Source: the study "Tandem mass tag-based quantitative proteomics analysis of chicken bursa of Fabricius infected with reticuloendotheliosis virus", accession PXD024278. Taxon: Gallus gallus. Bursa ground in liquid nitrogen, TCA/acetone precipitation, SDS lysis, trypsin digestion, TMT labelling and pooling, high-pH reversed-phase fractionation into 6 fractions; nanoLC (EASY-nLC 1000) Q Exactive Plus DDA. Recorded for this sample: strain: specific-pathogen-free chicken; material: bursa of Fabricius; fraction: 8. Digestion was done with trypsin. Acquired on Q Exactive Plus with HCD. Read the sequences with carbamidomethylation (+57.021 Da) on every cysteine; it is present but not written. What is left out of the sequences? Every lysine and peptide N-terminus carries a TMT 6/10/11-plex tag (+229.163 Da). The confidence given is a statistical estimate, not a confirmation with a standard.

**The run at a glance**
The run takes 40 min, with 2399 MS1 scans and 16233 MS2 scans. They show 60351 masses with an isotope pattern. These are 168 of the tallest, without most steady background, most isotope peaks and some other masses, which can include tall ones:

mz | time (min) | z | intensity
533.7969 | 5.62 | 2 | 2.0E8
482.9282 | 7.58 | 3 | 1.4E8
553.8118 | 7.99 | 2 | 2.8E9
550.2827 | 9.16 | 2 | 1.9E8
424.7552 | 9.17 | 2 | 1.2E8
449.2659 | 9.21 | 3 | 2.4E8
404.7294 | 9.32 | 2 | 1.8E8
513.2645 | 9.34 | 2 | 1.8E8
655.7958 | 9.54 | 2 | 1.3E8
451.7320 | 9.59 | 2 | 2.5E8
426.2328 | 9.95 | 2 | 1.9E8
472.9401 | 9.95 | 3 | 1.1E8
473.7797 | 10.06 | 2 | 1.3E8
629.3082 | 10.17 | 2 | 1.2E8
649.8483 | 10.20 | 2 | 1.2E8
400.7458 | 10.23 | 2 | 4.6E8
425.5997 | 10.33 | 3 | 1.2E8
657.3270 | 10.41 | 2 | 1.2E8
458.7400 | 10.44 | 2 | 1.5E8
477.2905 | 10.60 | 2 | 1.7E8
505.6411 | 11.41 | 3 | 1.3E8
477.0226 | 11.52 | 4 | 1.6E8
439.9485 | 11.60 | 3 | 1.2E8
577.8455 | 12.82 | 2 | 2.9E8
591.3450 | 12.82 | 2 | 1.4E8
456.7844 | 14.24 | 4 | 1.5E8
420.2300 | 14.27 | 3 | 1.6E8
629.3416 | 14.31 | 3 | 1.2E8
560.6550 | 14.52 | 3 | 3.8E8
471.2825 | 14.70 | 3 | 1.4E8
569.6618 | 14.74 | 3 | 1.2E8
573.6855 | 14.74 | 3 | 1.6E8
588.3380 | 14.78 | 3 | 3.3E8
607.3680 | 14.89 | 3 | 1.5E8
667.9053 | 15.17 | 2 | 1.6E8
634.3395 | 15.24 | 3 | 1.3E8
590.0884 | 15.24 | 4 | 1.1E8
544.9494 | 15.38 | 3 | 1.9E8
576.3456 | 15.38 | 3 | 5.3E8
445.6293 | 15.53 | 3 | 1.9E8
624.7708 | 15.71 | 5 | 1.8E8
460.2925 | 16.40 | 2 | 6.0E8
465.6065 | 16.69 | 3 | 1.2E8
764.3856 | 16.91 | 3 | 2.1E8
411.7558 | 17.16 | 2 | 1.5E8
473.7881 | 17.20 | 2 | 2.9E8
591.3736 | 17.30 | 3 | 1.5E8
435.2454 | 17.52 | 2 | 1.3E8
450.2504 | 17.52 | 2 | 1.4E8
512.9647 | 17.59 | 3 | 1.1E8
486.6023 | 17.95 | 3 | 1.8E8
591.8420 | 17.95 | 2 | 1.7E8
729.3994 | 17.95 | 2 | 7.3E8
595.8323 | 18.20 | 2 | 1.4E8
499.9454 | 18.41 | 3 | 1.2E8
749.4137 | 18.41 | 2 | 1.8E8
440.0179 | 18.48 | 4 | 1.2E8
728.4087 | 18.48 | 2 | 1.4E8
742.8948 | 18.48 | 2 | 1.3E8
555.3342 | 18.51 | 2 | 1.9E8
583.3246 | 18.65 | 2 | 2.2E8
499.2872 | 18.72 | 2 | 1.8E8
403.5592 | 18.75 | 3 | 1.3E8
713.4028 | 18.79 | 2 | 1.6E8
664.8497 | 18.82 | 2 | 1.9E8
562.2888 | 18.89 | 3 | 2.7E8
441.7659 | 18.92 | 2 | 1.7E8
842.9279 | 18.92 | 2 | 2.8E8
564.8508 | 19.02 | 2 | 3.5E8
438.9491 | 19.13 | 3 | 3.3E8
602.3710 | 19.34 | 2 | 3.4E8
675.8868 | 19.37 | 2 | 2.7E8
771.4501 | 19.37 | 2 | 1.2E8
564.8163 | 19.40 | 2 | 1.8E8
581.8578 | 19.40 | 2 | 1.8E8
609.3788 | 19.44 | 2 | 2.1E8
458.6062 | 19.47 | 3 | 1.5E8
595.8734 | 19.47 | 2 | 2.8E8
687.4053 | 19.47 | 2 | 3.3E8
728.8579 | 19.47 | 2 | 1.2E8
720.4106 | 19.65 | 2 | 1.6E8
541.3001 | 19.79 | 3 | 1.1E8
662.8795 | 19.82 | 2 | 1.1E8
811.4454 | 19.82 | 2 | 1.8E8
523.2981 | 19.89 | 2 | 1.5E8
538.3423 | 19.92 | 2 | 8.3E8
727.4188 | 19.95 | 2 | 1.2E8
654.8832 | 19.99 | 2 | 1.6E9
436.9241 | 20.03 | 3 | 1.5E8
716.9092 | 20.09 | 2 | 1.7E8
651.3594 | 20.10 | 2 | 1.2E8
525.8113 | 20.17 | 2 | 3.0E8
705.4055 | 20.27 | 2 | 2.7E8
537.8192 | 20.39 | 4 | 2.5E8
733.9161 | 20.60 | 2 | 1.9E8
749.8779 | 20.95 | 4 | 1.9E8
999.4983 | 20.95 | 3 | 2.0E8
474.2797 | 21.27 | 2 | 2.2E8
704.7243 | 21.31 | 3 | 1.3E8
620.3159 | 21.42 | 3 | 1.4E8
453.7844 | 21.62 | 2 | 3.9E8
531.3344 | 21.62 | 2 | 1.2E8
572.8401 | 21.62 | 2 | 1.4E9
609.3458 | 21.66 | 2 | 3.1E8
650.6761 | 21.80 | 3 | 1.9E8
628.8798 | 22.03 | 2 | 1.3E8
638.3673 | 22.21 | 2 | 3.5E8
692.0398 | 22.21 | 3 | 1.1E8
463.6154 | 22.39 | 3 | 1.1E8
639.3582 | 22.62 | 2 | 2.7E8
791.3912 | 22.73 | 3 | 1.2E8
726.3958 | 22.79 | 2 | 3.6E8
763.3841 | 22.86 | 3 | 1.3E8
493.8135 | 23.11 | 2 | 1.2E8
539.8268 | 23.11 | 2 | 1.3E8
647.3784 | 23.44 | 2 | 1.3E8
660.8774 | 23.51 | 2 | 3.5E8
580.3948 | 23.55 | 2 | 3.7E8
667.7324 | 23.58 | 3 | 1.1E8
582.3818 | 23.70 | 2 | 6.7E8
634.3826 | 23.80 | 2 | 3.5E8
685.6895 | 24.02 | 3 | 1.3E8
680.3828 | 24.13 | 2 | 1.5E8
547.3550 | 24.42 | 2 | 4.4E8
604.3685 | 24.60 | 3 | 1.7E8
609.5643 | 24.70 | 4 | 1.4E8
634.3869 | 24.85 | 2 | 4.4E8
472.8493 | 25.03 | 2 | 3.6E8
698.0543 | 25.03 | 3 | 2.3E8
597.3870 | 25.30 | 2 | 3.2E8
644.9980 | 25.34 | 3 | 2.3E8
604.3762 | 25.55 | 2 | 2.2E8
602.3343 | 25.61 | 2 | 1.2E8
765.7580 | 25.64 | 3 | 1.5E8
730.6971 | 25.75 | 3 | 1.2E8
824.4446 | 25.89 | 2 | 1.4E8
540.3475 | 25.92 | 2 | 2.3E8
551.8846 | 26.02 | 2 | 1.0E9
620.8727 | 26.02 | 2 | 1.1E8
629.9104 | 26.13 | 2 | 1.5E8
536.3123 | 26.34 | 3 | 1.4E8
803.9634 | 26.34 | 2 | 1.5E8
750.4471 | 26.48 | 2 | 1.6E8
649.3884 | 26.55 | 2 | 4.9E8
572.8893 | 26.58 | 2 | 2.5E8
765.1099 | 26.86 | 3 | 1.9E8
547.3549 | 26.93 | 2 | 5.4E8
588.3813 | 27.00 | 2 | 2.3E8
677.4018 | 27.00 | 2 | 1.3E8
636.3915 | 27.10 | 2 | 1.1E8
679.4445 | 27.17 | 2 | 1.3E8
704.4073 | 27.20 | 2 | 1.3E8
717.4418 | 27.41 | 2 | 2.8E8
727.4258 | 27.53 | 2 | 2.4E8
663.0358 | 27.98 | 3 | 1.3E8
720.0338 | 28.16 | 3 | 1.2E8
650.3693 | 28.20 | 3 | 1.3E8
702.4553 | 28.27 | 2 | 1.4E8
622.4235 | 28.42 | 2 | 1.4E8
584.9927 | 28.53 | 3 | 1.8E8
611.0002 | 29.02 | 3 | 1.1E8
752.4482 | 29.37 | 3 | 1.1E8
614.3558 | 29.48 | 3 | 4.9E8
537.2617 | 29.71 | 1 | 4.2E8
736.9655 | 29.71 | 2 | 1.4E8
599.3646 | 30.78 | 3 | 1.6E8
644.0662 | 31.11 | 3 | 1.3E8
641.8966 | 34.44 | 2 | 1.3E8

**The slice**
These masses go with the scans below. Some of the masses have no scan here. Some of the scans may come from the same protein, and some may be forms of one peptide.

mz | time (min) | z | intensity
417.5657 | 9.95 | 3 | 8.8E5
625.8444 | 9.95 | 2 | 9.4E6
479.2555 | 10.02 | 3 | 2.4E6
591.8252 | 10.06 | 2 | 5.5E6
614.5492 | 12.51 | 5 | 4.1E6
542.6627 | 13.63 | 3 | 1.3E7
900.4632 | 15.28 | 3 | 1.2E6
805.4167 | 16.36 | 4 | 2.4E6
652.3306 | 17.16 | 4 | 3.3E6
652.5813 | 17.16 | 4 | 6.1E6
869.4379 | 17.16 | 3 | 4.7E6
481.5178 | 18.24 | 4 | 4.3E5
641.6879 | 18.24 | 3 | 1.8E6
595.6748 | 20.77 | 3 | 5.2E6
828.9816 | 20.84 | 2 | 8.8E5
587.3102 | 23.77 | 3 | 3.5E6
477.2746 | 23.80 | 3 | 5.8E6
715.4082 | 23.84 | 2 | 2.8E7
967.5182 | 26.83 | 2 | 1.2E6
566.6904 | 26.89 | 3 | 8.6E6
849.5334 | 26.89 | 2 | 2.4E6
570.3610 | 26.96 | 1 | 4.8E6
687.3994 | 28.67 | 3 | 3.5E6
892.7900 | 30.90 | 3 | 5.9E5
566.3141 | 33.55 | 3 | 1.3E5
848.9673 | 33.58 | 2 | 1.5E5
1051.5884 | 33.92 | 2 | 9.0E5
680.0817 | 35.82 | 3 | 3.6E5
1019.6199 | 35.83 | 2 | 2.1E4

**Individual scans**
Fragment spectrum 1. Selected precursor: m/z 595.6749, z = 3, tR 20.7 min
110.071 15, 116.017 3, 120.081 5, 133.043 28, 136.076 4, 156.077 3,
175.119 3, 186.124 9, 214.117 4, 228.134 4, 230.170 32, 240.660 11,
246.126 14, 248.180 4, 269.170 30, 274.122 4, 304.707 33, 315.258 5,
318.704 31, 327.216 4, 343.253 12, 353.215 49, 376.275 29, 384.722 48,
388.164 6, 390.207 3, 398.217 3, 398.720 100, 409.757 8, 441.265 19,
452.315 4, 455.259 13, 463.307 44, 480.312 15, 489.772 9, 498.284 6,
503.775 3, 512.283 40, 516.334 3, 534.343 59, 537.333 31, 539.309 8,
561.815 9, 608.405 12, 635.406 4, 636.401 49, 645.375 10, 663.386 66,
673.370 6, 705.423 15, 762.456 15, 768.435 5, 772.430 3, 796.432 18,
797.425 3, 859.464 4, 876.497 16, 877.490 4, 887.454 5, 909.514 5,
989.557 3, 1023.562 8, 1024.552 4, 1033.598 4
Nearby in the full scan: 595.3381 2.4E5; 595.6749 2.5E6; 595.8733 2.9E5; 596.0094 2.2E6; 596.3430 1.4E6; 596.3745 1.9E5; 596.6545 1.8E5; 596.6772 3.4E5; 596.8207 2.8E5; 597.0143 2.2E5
Peak annotations: {"110.071": "imm. H", "133.043": "imm. C(cam)", "186.124": "internal-NV-CO", "214.117": "internal-NV", "228.134": "internal-IN", "230.170": "intact tag", "240.660": "b2^2", "246.126": "internal-CI-CO", "269.170": "b3^2", "274.122": "internal-CI", "315.258": "a1", "318.704": "b4^2", "343.253": "b1", "376.275": "y1", "388.164": "internal-CIN", "398.720": "b5^2", "452.315": "a2", "455.259": "b6^2", "463.307": "y2", "480.312": "b2", "503.775": "b7-NH3^2", "512.283": "b7^2", "516.334": "y3-H2O", "534.343": "y3", "537.333": "b3", "561.815": "b8^2", "608.405": "a4", "636.401": "b4", "645.375": "y4-H2O", "663.386": "y4", "762.456": "y5", "768.435": "a5", "796.432": "b5", "859.464": "y6-NH3", "876.497": "y6", "909.514": "b6", "1023.562": "b7"}
First choice: LHGVCINVEASK
Chance of being right: 99%

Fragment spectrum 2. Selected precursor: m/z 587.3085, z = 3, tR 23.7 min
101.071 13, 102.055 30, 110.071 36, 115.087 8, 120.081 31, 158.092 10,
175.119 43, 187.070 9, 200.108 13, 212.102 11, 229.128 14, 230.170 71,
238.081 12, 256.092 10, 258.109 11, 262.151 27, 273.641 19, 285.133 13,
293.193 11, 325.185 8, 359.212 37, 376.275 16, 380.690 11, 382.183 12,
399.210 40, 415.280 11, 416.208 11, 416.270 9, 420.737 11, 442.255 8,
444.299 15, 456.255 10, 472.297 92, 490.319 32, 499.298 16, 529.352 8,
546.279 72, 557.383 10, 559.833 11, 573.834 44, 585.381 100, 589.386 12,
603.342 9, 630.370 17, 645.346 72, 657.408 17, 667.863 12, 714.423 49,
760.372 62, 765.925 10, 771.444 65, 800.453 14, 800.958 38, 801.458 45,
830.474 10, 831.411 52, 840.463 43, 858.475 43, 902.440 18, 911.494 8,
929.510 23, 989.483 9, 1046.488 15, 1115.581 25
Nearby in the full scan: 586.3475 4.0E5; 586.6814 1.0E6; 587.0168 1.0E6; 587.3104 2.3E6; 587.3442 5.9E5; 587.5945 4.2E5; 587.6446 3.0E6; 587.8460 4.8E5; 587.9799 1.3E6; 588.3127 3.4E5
Peak annotations: {"102.055": "imm. E", "110.071": "imm. H", "120.081": "imm. F", "158.092": "y1-NH3", "175.119": "y1", "187.070": "internal-EG", "200.108": "y3^2", "230.170": "intact tag", "258.109": "internal-AAD", "262.151": "y2", "273.641": "y4^2", "285.133": "internal-FH", "359.212": "b1", "380.690": "y6^2", "382.183": "y3-NH3", "399.210": "y3", "416.208": "y7^2", "444.299": "a2", "472.297": "b2", "546.279": "y4", "557.383": "a3", "585.381": "b3", "645.346": "y5", "714.423": "b4", "760.372": "y6", "771.444": "b5", "831.411": "y7", "840.463": "b6-H2O", "858.475": "b6", "902.440": "y8", "911.494": "b7-H2O", "929.510": "b7", "989.483": "y9", "1115.581": "b9"}
First choice: ELLEGSAADVFHSR
Chance of being right: 99%

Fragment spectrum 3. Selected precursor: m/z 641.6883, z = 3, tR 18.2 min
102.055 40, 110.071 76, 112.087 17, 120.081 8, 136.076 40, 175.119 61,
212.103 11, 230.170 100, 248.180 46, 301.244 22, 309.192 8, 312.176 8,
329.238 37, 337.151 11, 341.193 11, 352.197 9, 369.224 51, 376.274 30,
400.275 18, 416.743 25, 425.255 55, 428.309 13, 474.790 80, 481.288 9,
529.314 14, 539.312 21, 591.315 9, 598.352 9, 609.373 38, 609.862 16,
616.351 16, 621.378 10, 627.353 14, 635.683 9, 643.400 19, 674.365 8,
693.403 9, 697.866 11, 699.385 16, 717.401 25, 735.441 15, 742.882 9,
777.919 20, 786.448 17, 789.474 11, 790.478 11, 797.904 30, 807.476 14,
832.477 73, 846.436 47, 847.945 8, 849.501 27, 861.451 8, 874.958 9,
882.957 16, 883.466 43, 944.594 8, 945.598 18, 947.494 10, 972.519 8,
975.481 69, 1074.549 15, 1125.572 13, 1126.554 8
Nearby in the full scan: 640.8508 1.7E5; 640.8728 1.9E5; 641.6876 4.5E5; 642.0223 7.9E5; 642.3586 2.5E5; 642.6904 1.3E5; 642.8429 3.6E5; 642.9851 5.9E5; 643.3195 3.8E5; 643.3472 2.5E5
Peak annotations: {"102.055": "imm. E", "112.087": "imm. R-NH3", "175.119": "y1", "212.103": "internal-PN", "230.170": "intact tag", "301.244": "a1", "329.238": "b1", "352.197": "y3-NH3", "369.224": "y3", "400.275": "b2", "416.743": "y7-NH3^2", "425.255": "y7^2", "474.790": "y8^2", "481.288": "internal-PNLR", "529.314": "b3", "539.312": "y9^2", "616.351": "b4", "621.378": "y5-NH3", "635.683": "prec-H2O^3", "697.866": "y12^2", "699.385": "b5-H2O", "717.401": "b5", "777.919": "b12^2", "797.904": "y14^2", "832.477": "y7-NH3", "846.436": "b6", "849.501": "y7", "874.958": "b14^2", "975.481": "b7", "1074.549": "b8"}
First choice: VAESTEEVPNLRPPR
Chance of being right: 99%

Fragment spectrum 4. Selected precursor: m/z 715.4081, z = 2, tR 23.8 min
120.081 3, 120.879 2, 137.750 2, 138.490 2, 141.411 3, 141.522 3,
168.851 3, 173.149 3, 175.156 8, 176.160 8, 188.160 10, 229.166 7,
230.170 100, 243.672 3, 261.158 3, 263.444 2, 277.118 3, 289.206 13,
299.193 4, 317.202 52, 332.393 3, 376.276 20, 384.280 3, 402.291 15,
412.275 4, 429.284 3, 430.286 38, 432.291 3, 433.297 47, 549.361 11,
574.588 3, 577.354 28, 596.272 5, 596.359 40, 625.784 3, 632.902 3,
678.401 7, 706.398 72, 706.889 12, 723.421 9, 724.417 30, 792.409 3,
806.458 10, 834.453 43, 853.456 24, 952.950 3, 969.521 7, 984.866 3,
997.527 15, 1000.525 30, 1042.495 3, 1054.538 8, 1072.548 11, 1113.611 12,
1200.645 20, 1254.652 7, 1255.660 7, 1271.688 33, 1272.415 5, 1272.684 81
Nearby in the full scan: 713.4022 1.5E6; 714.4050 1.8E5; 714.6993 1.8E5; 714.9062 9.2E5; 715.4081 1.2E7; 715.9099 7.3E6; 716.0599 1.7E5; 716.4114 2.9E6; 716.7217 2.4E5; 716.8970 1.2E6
Peak annotations: {"120.081": "imm. F", "230.170": "intact tag", "261.158": "internal-LF", "277.118": "internal-FE", "289.206": "a1", "317.202": "b1", "376.276": "y1", "402.291": "a2", "412.275": "b2-H2O", "430.286": "b2", "433.297": "y2", "549.361": "a3", "577.354": "b3", "596.359": "y3", "678.401": "a4", "706.398": "b4", "706.889": "prec-NH3^2", "724.417": "y4", "806.458": "a5", "834.453": "b5", "853.456": "y5", "1000.525": "y6", "1054.538": "b7", "1113.611": "y7"}
First choice: SLFEQYGK
Chance of being right: 99%

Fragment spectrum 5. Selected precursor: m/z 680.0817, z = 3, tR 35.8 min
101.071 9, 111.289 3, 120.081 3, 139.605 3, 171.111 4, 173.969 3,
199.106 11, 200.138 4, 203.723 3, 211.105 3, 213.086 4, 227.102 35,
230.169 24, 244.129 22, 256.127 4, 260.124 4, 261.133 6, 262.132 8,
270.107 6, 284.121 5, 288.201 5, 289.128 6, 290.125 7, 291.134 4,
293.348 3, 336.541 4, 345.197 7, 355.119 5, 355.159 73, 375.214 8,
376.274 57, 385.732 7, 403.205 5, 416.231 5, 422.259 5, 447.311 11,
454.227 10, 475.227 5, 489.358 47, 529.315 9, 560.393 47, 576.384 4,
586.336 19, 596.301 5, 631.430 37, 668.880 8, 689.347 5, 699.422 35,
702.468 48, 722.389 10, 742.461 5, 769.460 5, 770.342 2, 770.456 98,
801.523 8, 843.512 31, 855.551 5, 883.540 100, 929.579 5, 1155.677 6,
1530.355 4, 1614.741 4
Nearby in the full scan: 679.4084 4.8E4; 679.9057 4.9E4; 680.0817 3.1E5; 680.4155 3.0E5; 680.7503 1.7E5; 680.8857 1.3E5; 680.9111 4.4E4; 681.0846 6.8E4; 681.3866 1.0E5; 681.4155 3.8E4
Peak annotations: {"101.071": "imm. Q", "171.111": "internal-LG", "199.106": "internal-PE-CO", "227.102": "internal-PE", "230.169": "intact tag", "345.197": "b1", "355.159": "internal-PEQ", "376.274": "y1", "416.231": "b2", "454.227": "internal-PEQV", "489.358": "y2", "529.315": "b3", "560.393": "y3", "586.336": "b4", "596.301": "internal-PEQVAA", "631.430": "y4", "699.422": "b5", "702.468": "y5", "742.461": "a6", "770.456": "b6", "855.551": "a7", "883.540": "b7", "1155.677": "y9"}
First choice: DALGLALPEQVAAALK
Chance of being right: 99%

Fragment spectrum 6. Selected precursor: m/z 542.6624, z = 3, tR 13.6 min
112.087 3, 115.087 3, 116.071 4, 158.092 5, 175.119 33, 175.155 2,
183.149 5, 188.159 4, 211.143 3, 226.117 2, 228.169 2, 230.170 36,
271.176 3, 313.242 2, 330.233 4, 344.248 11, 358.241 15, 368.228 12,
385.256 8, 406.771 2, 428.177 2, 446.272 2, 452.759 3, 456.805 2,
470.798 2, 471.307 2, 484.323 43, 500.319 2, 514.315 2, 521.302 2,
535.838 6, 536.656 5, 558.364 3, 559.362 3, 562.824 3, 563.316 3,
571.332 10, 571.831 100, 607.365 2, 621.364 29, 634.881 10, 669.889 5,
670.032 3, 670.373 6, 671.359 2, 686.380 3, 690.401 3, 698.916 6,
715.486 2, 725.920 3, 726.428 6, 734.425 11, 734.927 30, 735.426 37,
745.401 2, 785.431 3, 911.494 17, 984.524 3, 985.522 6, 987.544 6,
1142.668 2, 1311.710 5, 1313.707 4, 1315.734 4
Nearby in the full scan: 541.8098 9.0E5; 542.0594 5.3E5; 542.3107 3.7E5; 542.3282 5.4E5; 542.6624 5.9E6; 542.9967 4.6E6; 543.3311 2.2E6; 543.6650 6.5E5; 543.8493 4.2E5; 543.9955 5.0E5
Peak annotations: {"112.087": "imm. R-NH3", "158.092": "y1-NH3", "175.119": "y1", "183.149": "internal-PL-CO", "211.143": "internal-PL", "226.117": "internal-PQ", "230.170": "intact tag", "271.176": "y2-NH3", "330.233": "a1", "358.241": "b2^2", "368.228": "y3-NH3", "385.256": "y3", "406.771": "b3^2", "428.177": "internal-PQSD", "470.798": "b4^2", "484.323": "y4", "514.315": "b5^2", "536.656": "prec-H2O^3", "562.824": "b6-H2O^2", "563.316": "b6-NH3^2", "571.831": "b6^2", "621.364": "b7^2", "634.881": "y9^2", "669.889": "b8^2", "686.380": "y6", "715.486": "b2", "726.428": "b9^2", "911.494": "y8", "1142.668": "b6"}
First choice: QKPQSDVPLR
Chance of being right: 99%

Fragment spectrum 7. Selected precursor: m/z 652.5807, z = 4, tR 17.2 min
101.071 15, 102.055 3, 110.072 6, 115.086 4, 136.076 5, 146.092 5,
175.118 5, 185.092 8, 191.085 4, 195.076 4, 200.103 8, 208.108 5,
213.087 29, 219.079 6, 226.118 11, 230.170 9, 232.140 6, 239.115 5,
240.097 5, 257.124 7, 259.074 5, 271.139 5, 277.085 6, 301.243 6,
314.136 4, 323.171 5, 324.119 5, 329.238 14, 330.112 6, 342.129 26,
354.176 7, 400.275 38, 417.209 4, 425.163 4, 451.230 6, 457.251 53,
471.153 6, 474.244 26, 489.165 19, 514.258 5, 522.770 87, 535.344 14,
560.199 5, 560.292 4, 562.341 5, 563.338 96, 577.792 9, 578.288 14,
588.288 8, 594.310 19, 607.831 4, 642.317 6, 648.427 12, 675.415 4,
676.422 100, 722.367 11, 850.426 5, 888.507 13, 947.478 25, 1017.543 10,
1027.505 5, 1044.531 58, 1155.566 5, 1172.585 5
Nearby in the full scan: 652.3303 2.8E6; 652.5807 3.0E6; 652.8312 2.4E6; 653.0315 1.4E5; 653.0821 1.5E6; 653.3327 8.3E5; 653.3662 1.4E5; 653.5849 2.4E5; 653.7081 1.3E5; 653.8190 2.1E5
Peak annotations: {"101.071": "imm. Q", "102.055": "imm. E", "110.072": "imm. H", "136.076": "imm. Y", "175.118": "y1", "185.092": "internal-PD-CO", "191.085": "internal-M[+15.9949]A-CO", "200.103": "internal-AQ", "213.087": "internal-PD", "219.079": "internal-M[+15.9949]A", "226.118": "internal-QP", "230.170": "intact tag", "232.140": "y2", "257.124": "internal-QQ", "259.074": "internal-EM[+15.9949]-H2O", "271.139": "internal-AAQ", "277.085": "internal-EM[+15.9949]", "301.243": "a1", "323.171": "internal-QPP", "324.119": "internal-PDE-H2O", "329.238": "b1", "342.129": "internal-PDE", "354.176": "internal-QQP", "400.275": "b2", "451.230": "internal-QQPP", "457.251": "y4", "474.244": "y8^2", "489.165": "internal-PDEM[+15.9949]", "514.258": "y9-NH3^2", "522.770": "y9^2", "535.344": "a3", "560.199": "internal-PDEM[+15.9949]A", "563.338": "b3", "578.288": "y10-NH3^2", "588.288": "internal-PPQQH", "594.310": "y5", "642.317": "y11-NH3^2", "648.427": "a4", "676.422": "b4", "722.367": "y6", "850.426": "y7", "888.507": "b6", "947.478": "y8", "1017.543": "b7", "1027.505": "y9-NH3", "1044.531": "y9", "1155.566": "y10-NH3", "1172.585": "y10"}
First choice: VAYIPDEM[+15.9949]AAQQPPQQHPQGR via the M+1 peak
Chance of being right: 99%

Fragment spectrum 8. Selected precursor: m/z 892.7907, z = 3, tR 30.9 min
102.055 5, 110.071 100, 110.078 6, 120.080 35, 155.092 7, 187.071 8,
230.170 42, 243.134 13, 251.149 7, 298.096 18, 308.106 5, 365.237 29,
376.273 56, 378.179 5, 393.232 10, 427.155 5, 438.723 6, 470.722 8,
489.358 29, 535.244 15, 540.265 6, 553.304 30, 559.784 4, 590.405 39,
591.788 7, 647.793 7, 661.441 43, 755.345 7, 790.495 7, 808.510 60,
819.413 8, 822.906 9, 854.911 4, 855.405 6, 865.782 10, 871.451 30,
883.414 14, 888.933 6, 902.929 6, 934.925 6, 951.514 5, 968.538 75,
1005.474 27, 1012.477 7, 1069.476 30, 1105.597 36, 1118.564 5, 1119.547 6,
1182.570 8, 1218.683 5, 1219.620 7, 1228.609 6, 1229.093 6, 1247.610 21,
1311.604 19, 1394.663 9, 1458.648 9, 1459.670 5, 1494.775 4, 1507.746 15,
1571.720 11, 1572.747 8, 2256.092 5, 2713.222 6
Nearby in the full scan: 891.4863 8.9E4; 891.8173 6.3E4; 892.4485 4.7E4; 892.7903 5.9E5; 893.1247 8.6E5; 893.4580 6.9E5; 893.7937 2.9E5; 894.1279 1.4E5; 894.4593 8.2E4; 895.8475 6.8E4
Peak annotations: {"102.055": "imm. E", "110.071": "imm. H", "120.080": "imm. F", "187.071": "internal-GE", "230.170": "intact tag", "243.134": "internal-EI", "251.149": "internal-LH", "298.096": "internal-HC", "308.106": "internal-CF", "365.237": "a1", "376.273": "y1", "393.232": "b1", "489.358": "y2", "540.265": "b2", "553.304": "y7^2", "590.405": "y3", "661.441": "y4", "790.495": "y5-H2O", "808.510": "y5", "819.413": "b5-CH4SO", "854.911": "b12^2", "871.451": "prec-CH4SO^3", "883.414": "b5", "934.925": "b13^2", "951.514": "y6-NH3", "968.538": "y6", "1005.474": "b7-CH4SO", "1069.476": "b7", "1105.597": "y7", "1118.564": "b8-CH4SO", "1182.570": "b8", "1218.683": "y8", "1247.610": "b9-CH4SO", "1311.604": "b9", "1507.746": "b11-CH4SO"}
First choice: YM[+15.9949]NTQGEIEFLHCFATLK
Chance of being right: 99%

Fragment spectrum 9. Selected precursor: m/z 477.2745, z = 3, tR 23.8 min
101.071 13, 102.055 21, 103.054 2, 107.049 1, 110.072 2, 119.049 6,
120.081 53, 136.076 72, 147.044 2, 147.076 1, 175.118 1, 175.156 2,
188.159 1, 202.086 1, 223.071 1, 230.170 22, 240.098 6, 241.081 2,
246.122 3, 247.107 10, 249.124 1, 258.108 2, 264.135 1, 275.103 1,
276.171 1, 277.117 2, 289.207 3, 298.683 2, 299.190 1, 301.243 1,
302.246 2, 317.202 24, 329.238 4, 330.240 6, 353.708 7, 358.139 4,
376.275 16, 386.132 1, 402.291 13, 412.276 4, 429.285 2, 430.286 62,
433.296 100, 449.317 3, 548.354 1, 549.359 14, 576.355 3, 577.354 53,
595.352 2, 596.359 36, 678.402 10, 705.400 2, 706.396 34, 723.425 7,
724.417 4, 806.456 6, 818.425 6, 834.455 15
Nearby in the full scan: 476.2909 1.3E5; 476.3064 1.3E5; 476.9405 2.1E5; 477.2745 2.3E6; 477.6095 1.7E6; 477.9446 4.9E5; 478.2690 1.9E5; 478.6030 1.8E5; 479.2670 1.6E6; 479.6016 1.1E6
Same neutral mass as scan 4, in a different charge state and at about the same time. Recurring here: that scan's b2, b3, b4, b5, y1, y2, y3 and y4.
Peak annotations: {"101.071": "imm. Q", "102.055": "imm. E", "120.081": "imm. F", "136.076": "imm. Y", "230.170": "intact tag", "240.098": "internal-EQ-H2O", "249.124": "internal-FE-CO", "258.108": "internal-EQ", "277.117": "internal-FE", "289.207": "a1", "298.683": "y3^2", "317.202": "b1", "376.275": "y1", "402.291": "a2", "412.276": "b2-H2O", "430.286": "b2", "433.296": "y2", "549.359": "a3", "577.354": "b3", "596.359": "y3", "678.402": "a4", "706.396": "b4", "724.417": "y4", "806.456": "a5", "834.455": "b5"}
First choice: SLFEQYGK
Chance of being right: 99%

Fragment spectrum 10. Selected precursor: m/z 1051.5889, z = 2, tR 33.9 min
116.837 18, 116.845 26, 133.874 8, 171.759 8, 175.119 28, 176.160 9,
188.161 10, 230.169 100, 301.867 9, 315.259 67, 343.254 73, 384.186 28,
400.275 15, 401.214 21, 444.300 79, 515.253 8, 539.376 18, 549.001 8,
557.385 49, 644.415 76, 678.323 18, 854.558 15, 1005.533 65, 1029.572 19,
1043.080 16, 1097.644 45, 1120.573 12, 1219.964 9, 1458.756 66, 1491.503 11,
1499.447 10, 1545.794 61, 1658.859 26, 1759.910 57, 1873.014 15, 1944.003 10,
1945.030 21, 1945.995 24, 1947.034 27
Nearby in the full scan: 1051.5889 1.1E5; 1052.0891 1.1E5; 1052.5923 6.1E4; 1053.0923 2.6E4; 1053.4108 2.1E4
Peak annotations: {"175.119": "y1", "230.169": "intact tag", "315.259": "a1", "343.254": "b1", "384.186": "y3-NH3", "401.214": "y3", "444.300": "b2", "515.253": "y4", "539.376": "b3-H2O", "557.385": "b3", "644.415": "b4", "678.323": "y5", "854.558": "b6", "1005.533": "y8", "1043.080": "prec-NH3^2", "1097.644": "b8", "1120.573": "y9", "1458.756": "y12", "1545.794": "y13", "1658.859": "y14", "1759.910": "y15"}
First choice: ITISPLQDLTLYNPER
Chance of being right: 60%
Close rivals: ITISPLQDLTIYNPER (prob. 40%)

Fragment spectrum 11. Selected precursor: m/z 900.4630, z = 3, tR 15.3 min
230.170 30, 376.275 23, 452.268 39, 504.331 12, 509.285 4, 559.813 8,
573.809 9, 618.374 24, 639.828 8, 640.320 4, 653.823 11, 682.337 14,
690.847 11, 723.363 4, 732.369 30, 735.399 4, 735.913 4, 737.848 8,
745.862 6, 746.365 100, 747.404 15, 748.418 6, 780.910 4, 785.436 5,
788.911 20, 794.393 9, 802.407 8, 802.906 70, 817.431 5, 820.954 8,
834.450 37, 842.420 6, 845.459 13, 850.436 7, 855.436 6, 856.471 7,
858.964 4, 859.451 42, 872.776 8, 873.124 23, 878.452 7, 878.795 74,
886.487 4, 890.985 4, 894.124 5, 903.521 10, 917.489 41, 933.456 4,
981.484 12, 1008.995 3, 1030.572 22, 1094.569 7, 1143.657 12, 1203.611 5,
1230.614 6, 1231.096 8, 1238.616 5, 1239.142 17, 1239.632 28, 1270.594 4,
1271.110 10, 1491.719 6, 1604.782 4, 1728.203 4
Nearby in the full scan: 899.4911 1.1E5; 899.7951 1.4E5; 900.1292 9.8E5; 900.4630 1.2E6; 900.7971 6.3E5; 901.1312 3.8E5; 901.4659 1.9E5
Peak annotations: {"230.170": "intact tag", "376.275": "y1", "452.268": "b4^2", "504.331": "y2", "509.285": "b5^2", "573.809": "b6^2", "618.374": "y3", "653.823": "b7^2", "682.337": "b8^2", "737.848": "b9-NH3^2", "746.365": "b9^2", "794.393": "b10-NH3^2", "802.906": "b10^2", "817.431": "y5-NH3", "834.450": "y5", "850.436": "b11-H2O^2", "859.451": "b11^2", "878.795": "prec-CH4SO^3", "894.124": "prec-H2O^3", "903.521": "b4", "917.489": "y6-CH4SO", "981.484": "y6", "1030.572": "y7-CH4SO", "1094.569": "y7", "1143.657": "y8-CH4SO", "1491.719": "b9"}
First choice: SNKDNECGQLLM[+15.9949]SENQK via the M+1 peak
Chance of being right: 99%

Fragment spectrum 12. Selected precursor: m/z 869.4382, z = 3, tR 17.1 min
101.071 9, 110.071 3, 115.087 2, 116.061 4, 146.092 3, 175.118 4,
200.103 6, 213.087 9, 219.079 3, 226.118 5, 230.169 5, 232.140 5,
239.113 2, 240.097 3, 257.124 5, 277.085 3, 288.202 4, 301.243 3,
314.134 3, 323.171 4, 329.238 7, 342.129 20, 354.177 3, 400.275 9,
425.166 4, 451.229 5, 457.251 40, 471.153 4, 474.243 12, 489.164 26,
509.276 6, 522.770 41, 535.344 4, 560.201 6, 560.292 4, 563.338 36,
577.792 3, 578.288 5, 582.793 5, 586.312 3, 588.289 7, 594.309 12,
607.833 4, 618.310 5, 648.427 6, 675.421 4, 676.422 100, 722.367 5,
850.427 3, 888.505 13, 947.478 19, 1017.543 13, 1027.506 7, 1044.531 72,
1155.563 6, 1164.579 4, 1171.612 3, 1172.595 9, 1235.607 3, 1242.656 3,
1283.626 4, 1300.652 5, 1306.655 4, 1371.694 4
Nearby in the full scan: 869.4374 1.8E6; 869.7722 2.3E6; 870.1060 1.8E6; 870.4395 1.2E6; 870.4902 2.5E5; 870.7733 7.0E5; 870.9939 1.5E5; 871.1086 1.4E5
Peak annotations: {"101.071": "imm. Q", "110.071": "imm. H", "175.118": "y1", "200.103": "internal-AQ", "213.087": "internal-PD", "219.079": "internal-M[+15.9949]A", "226.118": "internal-QP", "230.169": "intact tag", "232.140": "y2", "257.124": "internal-QQ", "277.085": "internal-EM[+15.9949]", "301.243": "a1", "323.171": "internal-QPP", "329.238": "b1", "342.129": "internal-PDE", "354.177": "internal-QQP", "400.275": "b2", "451.229": "internal-QQPP", "457.251": "y4", "474.243": "y8^2", "489.164": "internal-PDEM[+15.9949]", "522.770": "y9^2", "535.344": "a3", "560.201": "internal-PDEM[+15.9949]A", "563.338": "b3", "578.288": "y10-NH3^2", "588.289": "internal-PPQQH", "594.309": "y5", "648.427": "a4", "676.422": "b4", "722.367": "y6", "850.427": "y7", "888.505": "b6", "947.478": "y8", "1017.543": "b7", "1027.506": "y9-NH3", "1044.531": "y9", "1155.563": "y10-NH3", "1164.579": "b8", "1171.612": "b9-CH4SO", "1172.595": "y10", "1235.607": "b9", "1242.656": "b10-CH4SO", "1283.626": "y11-NH3", "1300.652": "y11", "1306.655": "b10", "1371.694": "y12"}
First choice: VAYIPDEM[+15.9949]AAQQPPQQHPQGR
Chance of being right: 99%

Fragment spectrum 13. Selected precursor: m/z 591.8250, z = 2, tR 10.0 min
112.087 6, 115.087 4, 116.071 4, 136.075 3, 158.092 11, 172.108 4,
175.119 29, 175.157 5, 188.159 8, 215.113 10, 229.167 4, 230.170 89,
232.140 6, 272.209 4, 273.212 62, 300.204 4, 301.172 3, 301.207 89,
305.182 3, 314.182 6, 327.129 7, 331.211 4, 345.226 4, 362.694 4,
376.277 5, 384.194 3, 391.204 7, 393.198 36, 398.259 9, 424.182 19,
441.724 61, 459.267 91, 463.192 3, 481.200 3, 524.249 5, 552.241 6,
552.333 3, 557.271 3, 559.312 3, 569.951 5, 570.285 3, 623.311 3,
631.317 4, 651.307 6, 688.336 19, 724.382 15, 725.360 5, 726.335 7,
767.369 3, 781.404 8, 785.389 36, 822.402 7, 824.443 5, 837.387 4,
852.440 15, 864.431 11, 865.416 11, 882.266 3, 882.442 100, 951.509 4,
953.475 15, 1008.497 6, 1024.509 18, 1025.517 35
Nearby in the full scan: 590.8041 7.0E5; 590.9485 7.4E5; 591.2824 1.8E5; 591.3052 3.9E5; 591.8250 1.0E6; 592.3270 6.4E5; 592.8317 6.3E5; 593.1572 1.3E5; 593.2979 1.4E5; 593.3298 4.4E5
Peak annotations: {"112.087": "imm. R-NH3", "158.092": "y1-NH3", "175.119": "y1", "215.113": "y2-NH3", "230.170": "intact tag", "232.140": "y2", "273.212": "a1", "301.207": "b1", "314.182": "y3-NH3", "327.129": "internal-PGGD", "331.211": "y3", "384.194": "y9-H2O^2", "393.198": "y9^2", "398.259": "b2", "424.182": "internal-PPGGD", "441.724": "y10^2", "459.267": "y5", "481.200": "internal-PPGGDG", "552.333": "b4", "557.271": "y6-NH3", "631.317": "y7", "688.336": "y8", "724.382": "b6", "781.404": "b7", "785.389": "y9", "824.443": "a8", "852.440": "b8", "864.431": "y10-H2O", "865.416": "y10-NH3", "882.442": "y10", "951.509": "b9"}
First choice: APPGGDGAVGR
Chance of being right: 99%

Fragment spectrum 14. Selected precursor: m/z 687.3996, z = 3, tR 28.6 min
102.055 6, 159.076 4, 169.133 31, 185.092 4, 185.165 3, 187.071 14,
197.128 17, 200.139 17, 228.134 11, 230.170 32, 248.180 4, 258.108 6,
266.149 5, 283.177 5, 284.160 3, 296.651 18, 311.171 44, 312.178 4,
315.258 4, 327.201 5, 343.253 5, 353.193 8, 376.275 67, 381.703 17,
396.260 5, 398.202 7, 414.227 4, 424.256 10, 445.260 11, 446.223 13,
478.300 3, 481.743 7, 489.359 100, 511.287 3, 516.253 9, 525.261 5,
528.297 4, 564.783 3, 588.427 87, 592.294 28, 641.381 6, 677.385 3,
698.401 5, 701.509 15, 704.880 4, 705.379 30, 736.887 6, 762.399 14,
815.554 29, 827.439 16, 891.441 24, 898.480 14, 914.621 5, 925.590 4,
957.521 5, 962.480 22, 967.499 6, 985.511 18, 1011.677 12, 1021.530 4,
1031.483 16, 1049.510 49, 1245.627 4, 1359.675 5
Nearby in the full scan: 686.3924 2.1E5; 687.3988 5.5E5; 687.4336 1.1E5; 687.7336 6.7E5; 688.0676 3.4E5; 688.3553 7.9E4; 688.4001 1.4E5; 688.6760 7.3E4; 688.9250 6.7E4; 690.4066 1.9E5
Peak annotations: {"102.055": "imm. E", "159.076": "internal-AS", "169.133": "internal-PV-CO", "185.092": "internal-SP", "187.071": "internal-GE", "197.128": "internal-PV", "200.139": "internal-NI-CO", "228.134": "internal-NI", "230.170": "intact tag", "258.108": "internal-GEA", "266.149": "internal-SPV-H2O", "284.160": "internal-SPV", "311.171": "internal-PVN", "327.201": "internal-VNI", "376.275": "y1", "398.202": "internal-SPVN", "424.256": "internal-PVNI", "445.260": "b2", "489.359": "y2", "528.297": "b3-CH4SO", "588.427": "y3", "592.294": "b3", "641.381": "y10-NH3^2", "677.385": "a4", "698.401": "b5-CH4SO", "701.509": "y4", "705.379": "b4", "762.399": "b5", "815.554": "y5", "827.439": "b6-CH4SO", "891.441": "b6", "898.480": "b7-CH4SO", "914.621": "y6", "962.480": "b7", "985.511": "b8-CH4SO", "1011.677": "y7", "1049.510": "b8", "1245.627": "b10", "1359.675": "b11"}
First choice: SQM[+15.9949]LGEASPVNIVLK
Chance of being right: 99%

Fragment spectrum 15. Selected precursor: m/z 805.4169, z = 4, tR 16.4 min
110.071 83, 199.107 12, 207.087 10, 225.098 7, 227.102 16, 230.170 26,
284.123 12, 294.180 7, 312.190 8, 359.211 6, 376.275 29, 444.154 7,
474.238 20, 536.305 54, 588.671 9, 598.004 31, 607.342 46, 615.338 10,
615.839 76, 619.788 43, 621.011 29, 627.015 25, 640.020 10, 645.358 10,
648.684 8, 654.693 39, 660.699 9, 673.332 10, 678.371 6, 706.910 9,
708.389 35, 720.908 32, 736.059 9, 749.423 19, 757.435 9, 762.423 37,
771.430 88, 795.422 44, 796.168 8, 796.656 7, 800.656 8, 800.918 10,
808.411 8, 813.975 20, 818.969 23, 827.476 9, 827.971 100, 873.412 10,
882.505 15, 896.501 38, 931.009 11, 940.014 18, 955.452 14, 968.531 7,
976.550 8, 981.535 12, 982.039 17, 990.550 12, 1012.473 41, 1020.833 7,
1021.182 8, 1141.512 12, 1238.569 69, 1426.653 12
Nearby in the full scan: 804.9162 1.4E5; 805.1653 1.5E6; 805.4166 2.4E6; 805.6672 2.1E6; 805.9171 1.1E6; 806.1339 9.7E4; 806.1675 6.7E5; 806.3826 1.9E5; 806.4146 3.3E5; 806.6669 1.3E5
Peak annotations: {"110.071": "imm. H", "199.107": "internal-TP", "207.087": "internal-HS-H2O", "225.098": "internal-HS", "227.102": "internal-PE", "230.170": "intact tag", "284.123": "internal-PEG", "294.180": "internal-PIT-H2O", "312.190": "internal-PIT", "359.211": "b1", "376.275": "y1", "444.154": "internal-PEGC", "474.238": "b2", "536.305": "y2", "598.004": "b13^3", "607.342": "y3", "615.839": "b8^2", "619.788": "y9^2", "627.015": "b14^3", "660.699": "b15^3", "673.332": "b5", "708.389": "y4", "720.908": "b10^2", "736.059": "b17^3", "762.423": "b11-H2O^2", "771.430": "b11^2", "795.422": "y5", "800.656": "prec-H2O^4", "808.411": "b19^3", "818.969": "b12-H2O^2", "827.971": "b12^2", "873.412": "b7", "896.501": "b13^2", "931.009": "b14-H2O^2", "940.014": "b14^2", "955.452": "y6", "981.535": "b15-H2O^2", "982.039": "b15-H2O^2 iso1", "990.550": "b15^2", "1012.473": "y7", "1141.512": "y8", "1238.569": "y9", "1426.653": "y11"}
First choice: EN[+0.9840]AGAAEKPITIHSTPEGCSTACK via the M+1 peak
Chance of being right: 90%

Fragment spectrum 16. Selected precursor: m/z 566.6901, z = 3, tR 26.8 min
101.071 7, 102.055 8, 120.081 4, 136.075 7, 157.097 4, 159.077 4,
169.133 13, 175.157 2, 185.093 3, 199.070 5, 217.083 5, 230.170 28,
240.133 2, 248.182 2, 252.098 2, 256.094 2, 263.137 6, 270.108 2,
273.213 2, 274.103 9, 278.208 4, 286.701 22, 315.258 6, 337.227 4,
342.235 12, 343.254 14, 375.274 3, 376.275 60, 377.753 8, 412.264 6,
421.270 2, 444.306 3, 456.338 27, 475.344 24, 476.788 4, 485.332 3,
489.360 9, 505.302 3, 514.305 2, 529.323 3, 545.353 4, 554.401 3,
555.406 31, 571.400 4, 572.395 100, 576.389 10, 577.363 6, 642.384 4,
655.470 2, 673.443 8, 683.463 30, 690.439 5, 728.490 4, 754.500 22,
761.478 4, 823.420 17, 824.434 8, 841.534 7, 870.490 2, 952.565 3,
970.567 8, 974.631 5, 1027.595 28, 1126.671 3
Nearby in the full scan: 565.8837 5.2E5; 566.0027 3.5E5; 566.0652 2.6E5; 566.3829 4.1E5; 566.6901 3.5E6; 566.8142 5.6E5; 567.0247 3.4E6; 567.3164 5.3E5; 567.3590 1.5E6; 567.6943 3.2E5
Peak annotations: {"101.071": "imm. Q", "102.055": "imm. E", "157.097": "internal-GV", "159.077": "internal-AS", "199.070": "internal-SE-H2O", "217.083": "internal-SE", "230.170": "intact tag", "256.094": "internal-SEG-H2O", "274.103": "internal-SEG", "286.701": "y3^2", "315.258": "a1", "343.254": "b1", "376.275": "y1", "456.338": "b2", "475.344": "y2", "555.406": "b3", "572.395": "y3", "655.470": "a4", "683.463": "b4", "728.490": "y5", "754.500": "b5", "841.534": "b6", "952.565": "b7-H2O", "970.567": "b7", "1027.595": "b8", "1126.671": "b9"}
First choice: LIVQASEGVPVK
Chance of being right: 99%

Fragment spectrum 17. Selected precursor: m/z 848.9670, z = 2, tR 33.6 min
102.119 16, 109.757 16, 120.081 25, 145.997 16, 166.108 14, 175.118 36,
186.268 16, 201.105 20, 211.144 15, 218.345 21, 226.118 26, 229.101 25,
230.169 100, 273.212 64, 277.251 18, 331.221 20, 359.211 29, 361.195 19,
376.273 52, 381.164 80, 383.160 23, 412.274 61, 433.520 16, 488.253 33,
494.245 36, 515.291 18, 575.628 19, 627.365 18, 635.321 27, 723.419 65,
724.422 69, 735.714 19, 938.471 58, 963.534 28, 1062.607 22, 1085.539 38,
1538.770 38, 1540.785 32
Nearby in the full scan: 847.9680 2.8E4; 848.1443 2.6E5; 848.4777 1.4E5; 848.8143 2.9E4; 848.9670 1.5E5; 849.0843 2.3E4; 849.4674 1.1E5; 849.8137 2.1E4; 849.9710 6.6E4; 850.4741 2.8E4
Peak annotations: {"120.081": "imm. F", "175.118": "y1", "230.169": "intact tag", "331.221": "a1", "359.211": "b1", "488.253": "b2", "635.321": "b3", "938.471": "b6", "963.534": "y8", "1062.607": "y9", "1085.539": "b7"}
First choice: EEFVGFFPQIVR
Chance of being right: 95%

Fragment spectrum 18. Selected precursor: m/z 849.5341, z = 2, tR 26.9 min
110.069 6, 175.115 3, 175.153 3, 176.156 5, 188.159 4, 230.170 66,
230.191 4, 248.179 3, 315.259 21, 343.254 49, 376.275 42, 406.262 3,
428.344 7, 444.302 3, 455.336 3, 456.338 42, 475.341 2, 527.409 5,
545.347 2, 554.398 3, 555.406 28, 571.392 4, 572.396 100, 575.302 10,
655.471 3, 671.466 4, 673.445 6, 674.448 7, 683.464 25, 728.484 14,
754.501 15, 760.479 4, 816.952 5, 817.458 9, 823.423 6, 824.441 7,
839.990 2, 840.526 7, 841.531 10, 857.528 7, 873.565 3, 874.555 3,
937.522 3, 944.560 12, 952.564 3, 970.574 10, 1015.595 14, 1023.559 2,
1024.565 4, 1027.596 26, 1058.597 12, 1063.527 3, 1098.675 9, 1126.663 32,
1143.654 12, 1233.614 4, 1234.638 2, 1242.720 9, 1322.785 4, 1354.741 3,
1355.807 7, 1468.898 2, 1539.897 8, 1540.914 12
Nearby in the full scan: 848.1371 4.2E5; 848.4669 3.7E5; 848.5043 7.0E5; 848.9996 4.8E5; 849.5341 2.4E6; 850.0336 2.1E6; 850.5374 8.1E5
Same neutral mass as scan 16, at another charge and at about the same time. Recurring here: that scan's b6, b7, b8, b9, y1, y2, y3 and y5.
Peak annotations: {"230.170": "intact tag", "315.259": "a1", "343.254": "b1", "376.275": "y1", "428.344": "a2", "456.338": "b2", "475.341": "y2", "527.409": "a3", "555.406": "b3", "572.396": "y3", "655.471": "a4", "671.466": "y4", "683.464": "b4", "728.484": "y5", "754.501": "b5", "840.526": "prec-H2O^2", "841.531": "b6", "857.528": "y6", "944.560": "y7", "952.564": "b7-H2O", "970.574": "b7", "1015.595": "y8", "1027.596": "b8", "1098.675": "a9", "1126.663": "b9", "1143.654": "y9", "1242.720": "y10", "1322.785": "b11", "1355.807": "y11"}
First choice: LIVQASEGVPVK
Chance of being right: 99%

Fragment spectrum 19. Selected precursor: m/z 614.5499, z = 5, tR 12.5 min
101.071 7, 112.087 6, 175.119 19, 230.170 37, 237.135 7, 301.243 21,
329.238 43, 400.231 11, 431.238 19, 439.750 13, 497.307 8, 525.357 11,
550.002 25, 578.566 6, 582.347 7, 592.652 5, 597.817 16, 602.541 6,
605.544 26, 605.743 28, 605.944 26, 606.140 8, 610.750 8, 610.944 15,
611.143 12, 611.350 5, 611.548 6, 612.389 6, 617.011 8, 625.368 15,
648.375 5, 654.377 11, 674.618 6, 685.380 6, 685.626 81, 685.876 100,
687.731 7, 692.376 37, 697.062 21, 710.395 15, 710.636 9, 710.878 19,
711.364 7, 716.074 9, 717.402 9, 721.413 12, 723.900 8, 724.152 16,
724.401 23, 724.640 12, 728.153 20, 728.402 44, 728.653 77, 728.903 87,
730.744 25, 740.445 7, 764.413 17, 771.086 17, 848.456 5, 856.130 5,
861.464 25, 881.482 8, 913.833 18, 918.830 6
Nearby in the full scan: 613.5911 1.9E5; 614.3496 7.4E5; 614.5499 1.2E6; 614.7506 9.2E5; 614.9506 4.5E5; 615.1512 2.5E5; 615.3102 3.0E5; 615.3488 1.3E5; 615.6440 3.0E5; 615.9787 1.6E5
Peak annotations: {"101.071": "imm. Q", "112.087": "imm. R-NH3", "175.119": "y1", "230.170": "intact tag", "301.243": "a1", "329.238": "b1", "400.231": "y3", "431.238": "y7-NH3^2", "439.750": "y7^2", "497.307": "b7^2", "525.357": "b3", "550.002": "b11^3", "582.347": "b12^3", "597.817": "y10^2", "610.750": "prec-H2O^5", "610.944": "prec-NH3^5", "611.143": "prec-NH3^5 iso1", "612.389": "b4", "617.011": "y14^3", "625.368": "b13^3", "654.377": "b14^3", "692.376": "y16^3", "697.062": "b15^3", "730.744": "b16^3", "740.445": "b5", "764.413": "y6-NH3", "848.456": "y20^3", "861.464": "y7-NH3", "881.482": "y21^3", "913.833": "y22^3"}
First choice: VPVSQPRPEAKPESQTPPQRPQR via the M+1 peak
Chance of being right: 99%

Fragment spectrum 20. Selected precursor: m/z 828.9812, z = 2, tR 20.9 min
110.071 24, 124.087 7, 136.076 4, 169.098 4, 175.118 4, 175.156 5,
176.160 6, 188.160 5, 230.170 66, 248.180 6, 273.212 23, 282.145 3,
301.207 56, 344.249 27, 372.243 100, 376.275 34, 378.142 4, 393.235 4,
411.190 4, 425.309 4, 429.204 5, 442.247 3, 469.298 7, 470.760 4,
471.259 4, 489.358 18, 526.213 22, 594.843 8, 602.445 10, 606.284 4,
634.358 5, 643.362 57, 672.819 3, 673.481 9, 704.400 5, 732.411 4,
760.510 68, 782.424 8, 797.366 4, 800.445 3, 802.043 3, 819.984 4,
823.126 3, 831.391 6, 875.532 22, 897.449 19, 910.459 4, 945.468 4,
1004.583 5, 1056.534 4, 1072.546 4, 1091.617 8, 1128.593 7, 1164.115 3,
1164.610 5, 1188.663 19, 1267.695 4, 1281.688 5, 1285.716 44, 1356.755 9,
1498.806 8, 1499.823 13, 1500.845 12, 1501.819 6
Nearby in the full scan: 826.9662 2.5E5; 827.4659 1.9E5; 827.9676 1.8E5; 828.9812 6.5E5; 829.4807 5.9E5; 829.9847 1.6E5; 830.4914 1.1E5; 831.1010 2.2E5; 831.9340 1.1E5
Peak annotations: {"169.098": "internal-AP", "230.170": "intact tag", "273.212": "a1", "282.145": "internal-PPS", "301.207": "b1", "344.249": "a2", "372.243": "b2", "376.275": "y1", "469.298": "b3", "489.358": "y2", "526.213": "internal-PPSEN[+0.9840]", "594.843": "y9^2", "602.445": "y3", "634.358": "y10-H2O^2", "643.362": "y10^2", "673.481": "y4", "760.510": "y5", "782.424": "b6", "819.984": "prec-H2O^2", "875.532": "y6", "897.449": "b7", "1004.583": "y7", "1091.617": "y8", "1188.663": "y9", "1267.695": "y10-H2O", "1281.688": "b11", "1285.716": "y10", "1356.755": "y11"}
First choice: AAPPSEN[+0.9840]SALLK
Chance of being right: 99%

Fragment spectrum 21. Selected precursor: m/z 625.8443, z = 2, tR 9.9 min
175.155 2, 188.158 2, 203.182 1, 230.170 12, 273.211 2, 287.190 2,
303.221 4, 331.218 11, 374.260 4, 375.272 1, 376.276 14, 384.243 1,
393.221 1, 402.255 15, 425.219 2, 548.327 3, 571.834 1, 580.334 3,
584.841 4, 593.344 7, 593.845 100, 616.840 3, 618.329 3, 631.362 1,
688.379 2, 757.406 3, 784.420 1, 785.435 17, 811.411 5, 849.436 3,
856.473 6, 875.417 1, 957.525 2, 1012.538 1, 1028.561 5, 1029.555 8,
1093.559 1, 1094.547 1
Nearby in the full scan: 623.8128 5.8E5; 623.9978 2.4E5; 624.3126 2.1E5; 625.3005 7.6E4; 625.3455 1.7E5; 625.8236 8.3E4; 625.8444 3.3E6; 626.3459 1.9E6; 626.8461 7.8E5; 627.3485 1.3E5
Peak annotations: {"230.170": "intact tag", "303.221": "a1", "331.218": "b1", "374.260": "a2", "376.276": "y1", "384.243": "b2-H2O", "393.221": "y6-CH4SO^2", "402.255": "b2", "425.219": "y6^2", "548.327": "y3", "593.845": "prec-CH4SO^2", "616.840": "prec-H2O^2", "631.362": "y4-CH4SO", "688.379": "y5-CH4SO", "785.435": "y6-CH4SO", "811.411": "b7-CH4SO", "849.436": "y6", "856.473": "y7-CH4SO", "875.417": "b7"}
First choice: TAPGM[+15.9949]GDK
Chance of being right: 98%

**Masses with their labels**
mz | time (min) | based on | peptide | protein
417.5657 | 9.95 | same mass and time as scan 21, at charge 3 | TAPGM[+15.9949]GDK | RNA binding motif protein 4B (A0A8V0X364)
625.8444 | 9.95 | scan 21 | TAPGM[+15.9949]GDK | RNA binding motif protein 4B (A0A8V0X364)
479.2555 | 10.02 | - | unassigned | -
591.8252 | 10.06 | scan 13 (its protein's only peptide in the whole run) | APPGGDGAVGR | ZC3H4 (rests on one peptide)
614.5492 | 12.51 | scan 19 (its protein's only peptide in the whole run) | VPVSQPRPEAKPESQTPPQRPQR via the M+1 peak | Ras GTPase-activating protein-binding protein 1 (Q5ZMN1) (rests on one peptide)
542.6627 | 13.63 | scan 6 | QKPQSDVPLR | IGF2BP3
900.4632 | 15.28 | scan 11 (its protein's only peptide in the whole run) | SNKDNECGQLLM[+15.9949]SENQK via the M+1 peak | PHF6 (rests on one peptide)
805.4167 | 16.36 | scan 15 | EN[+0.9840]AGAAEKPITIHSTPEGCSTACK via the M+1 peak | IGF2BP3
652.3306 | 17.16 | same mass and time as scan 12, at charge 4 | VAYIPDEM[+15.9949]AAQQPPQQHPQGR | IGF2BP3
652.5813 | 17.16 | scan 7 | VAYIPDEM[+15.9949]AAQQPPQQHPQGR via the M+1 peak | IGF2BP3
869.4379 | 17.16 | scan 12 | VAYIPDEM[+15.9949]AAQQPPQQHPQGR | IGF2BP3
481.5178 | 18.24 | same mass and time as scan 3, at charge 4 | VAESTEEVPNLRPPR | VPS13C
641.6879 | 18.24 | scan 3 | VAESTEEVPNLRPPR | VPS13C
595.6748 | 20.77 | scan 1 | LHGVCINVEASK | RNA binding motif protein 4B (A0A8V0X364)
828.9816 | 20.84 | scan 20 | AAPPSEN[+0.9840]SALLK | INPP5D
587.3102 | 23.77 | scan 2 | ELLEGSAADVFHSR | VPS13C
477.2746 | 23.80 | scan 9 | SLFEQYGK | RNA binding motif protein 4B (A0A8V0X364)
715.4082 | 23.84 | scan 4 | SLFEQYGK | RNA binding motif protein 4B (A0A8V0X364)
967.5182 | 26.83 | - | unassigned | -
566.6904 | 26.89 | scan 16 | LIVQASEGVPVK | INPP5D
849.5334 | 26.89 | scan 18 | LIVQASEGVPVK | INPP5D
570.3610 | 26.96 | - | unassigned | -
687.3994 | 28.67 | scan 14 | SQM[+15.9949]LGEASPVNIVLK | INPP5D
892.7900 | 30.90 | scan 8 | YM[+15.9949]NTQGEIEFLHCFATLK | INPP5D
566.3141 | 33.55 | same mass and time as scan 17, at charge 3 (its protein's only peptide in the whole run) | EEFVGFFPQIVR | FDPS (rests on one peptide)
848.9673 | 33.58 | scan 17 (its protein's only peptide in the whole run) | EEFVGFFPQIVR | FDPS (rests on one peptide)
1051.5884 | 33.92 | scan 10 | ITISPLQDLTLYNPER (I or L uncertain) | IGF2BP3
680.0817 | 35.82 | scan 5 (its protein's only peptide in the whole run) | DALGLALPEQVAAALK | JUND (rests on one peptide)
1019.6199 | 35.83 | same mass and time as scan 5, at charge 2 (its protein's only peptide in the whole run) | DALGLALPEQVAAALK | JUND (rests on one peptide)

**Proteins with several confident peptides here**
- Scans 1, 4, 9 and 21: 3 peptides of RNA binding motif protein 4B (LOC100859276, A0A8V0X364). These scans cover residues 20-27, 60-71 and 152-159 of its 374 residues.
- Scans 2 and 3: 2 peptides of Vacuolar protein sorting 13 homolog C (VPS13C, A0A8V1A109). These scans cover residues 2688-2701 and 3582-3596 of its 3752 residues.
- Scans 6, 7, 10, 12 and 15: 4 peptides of Insulin-like growth factor 2 mRNA-binding protein 3 (IGF2BP3, Q5ZLP8). These scans cover residues 151-171, 191-200, 236-259 and 311-326 of its 584 residues.
- Scans 8, 14, 16, 18 and 20: 4 peptides of phosphatidylinositol-3,4,5-trisphosphate 5-phosphatase (INPP5D, A0A8V0ZTL7). These scans cover residues 63-74, 249-263, 723-740 and 1137-1148 of its 1214 residues.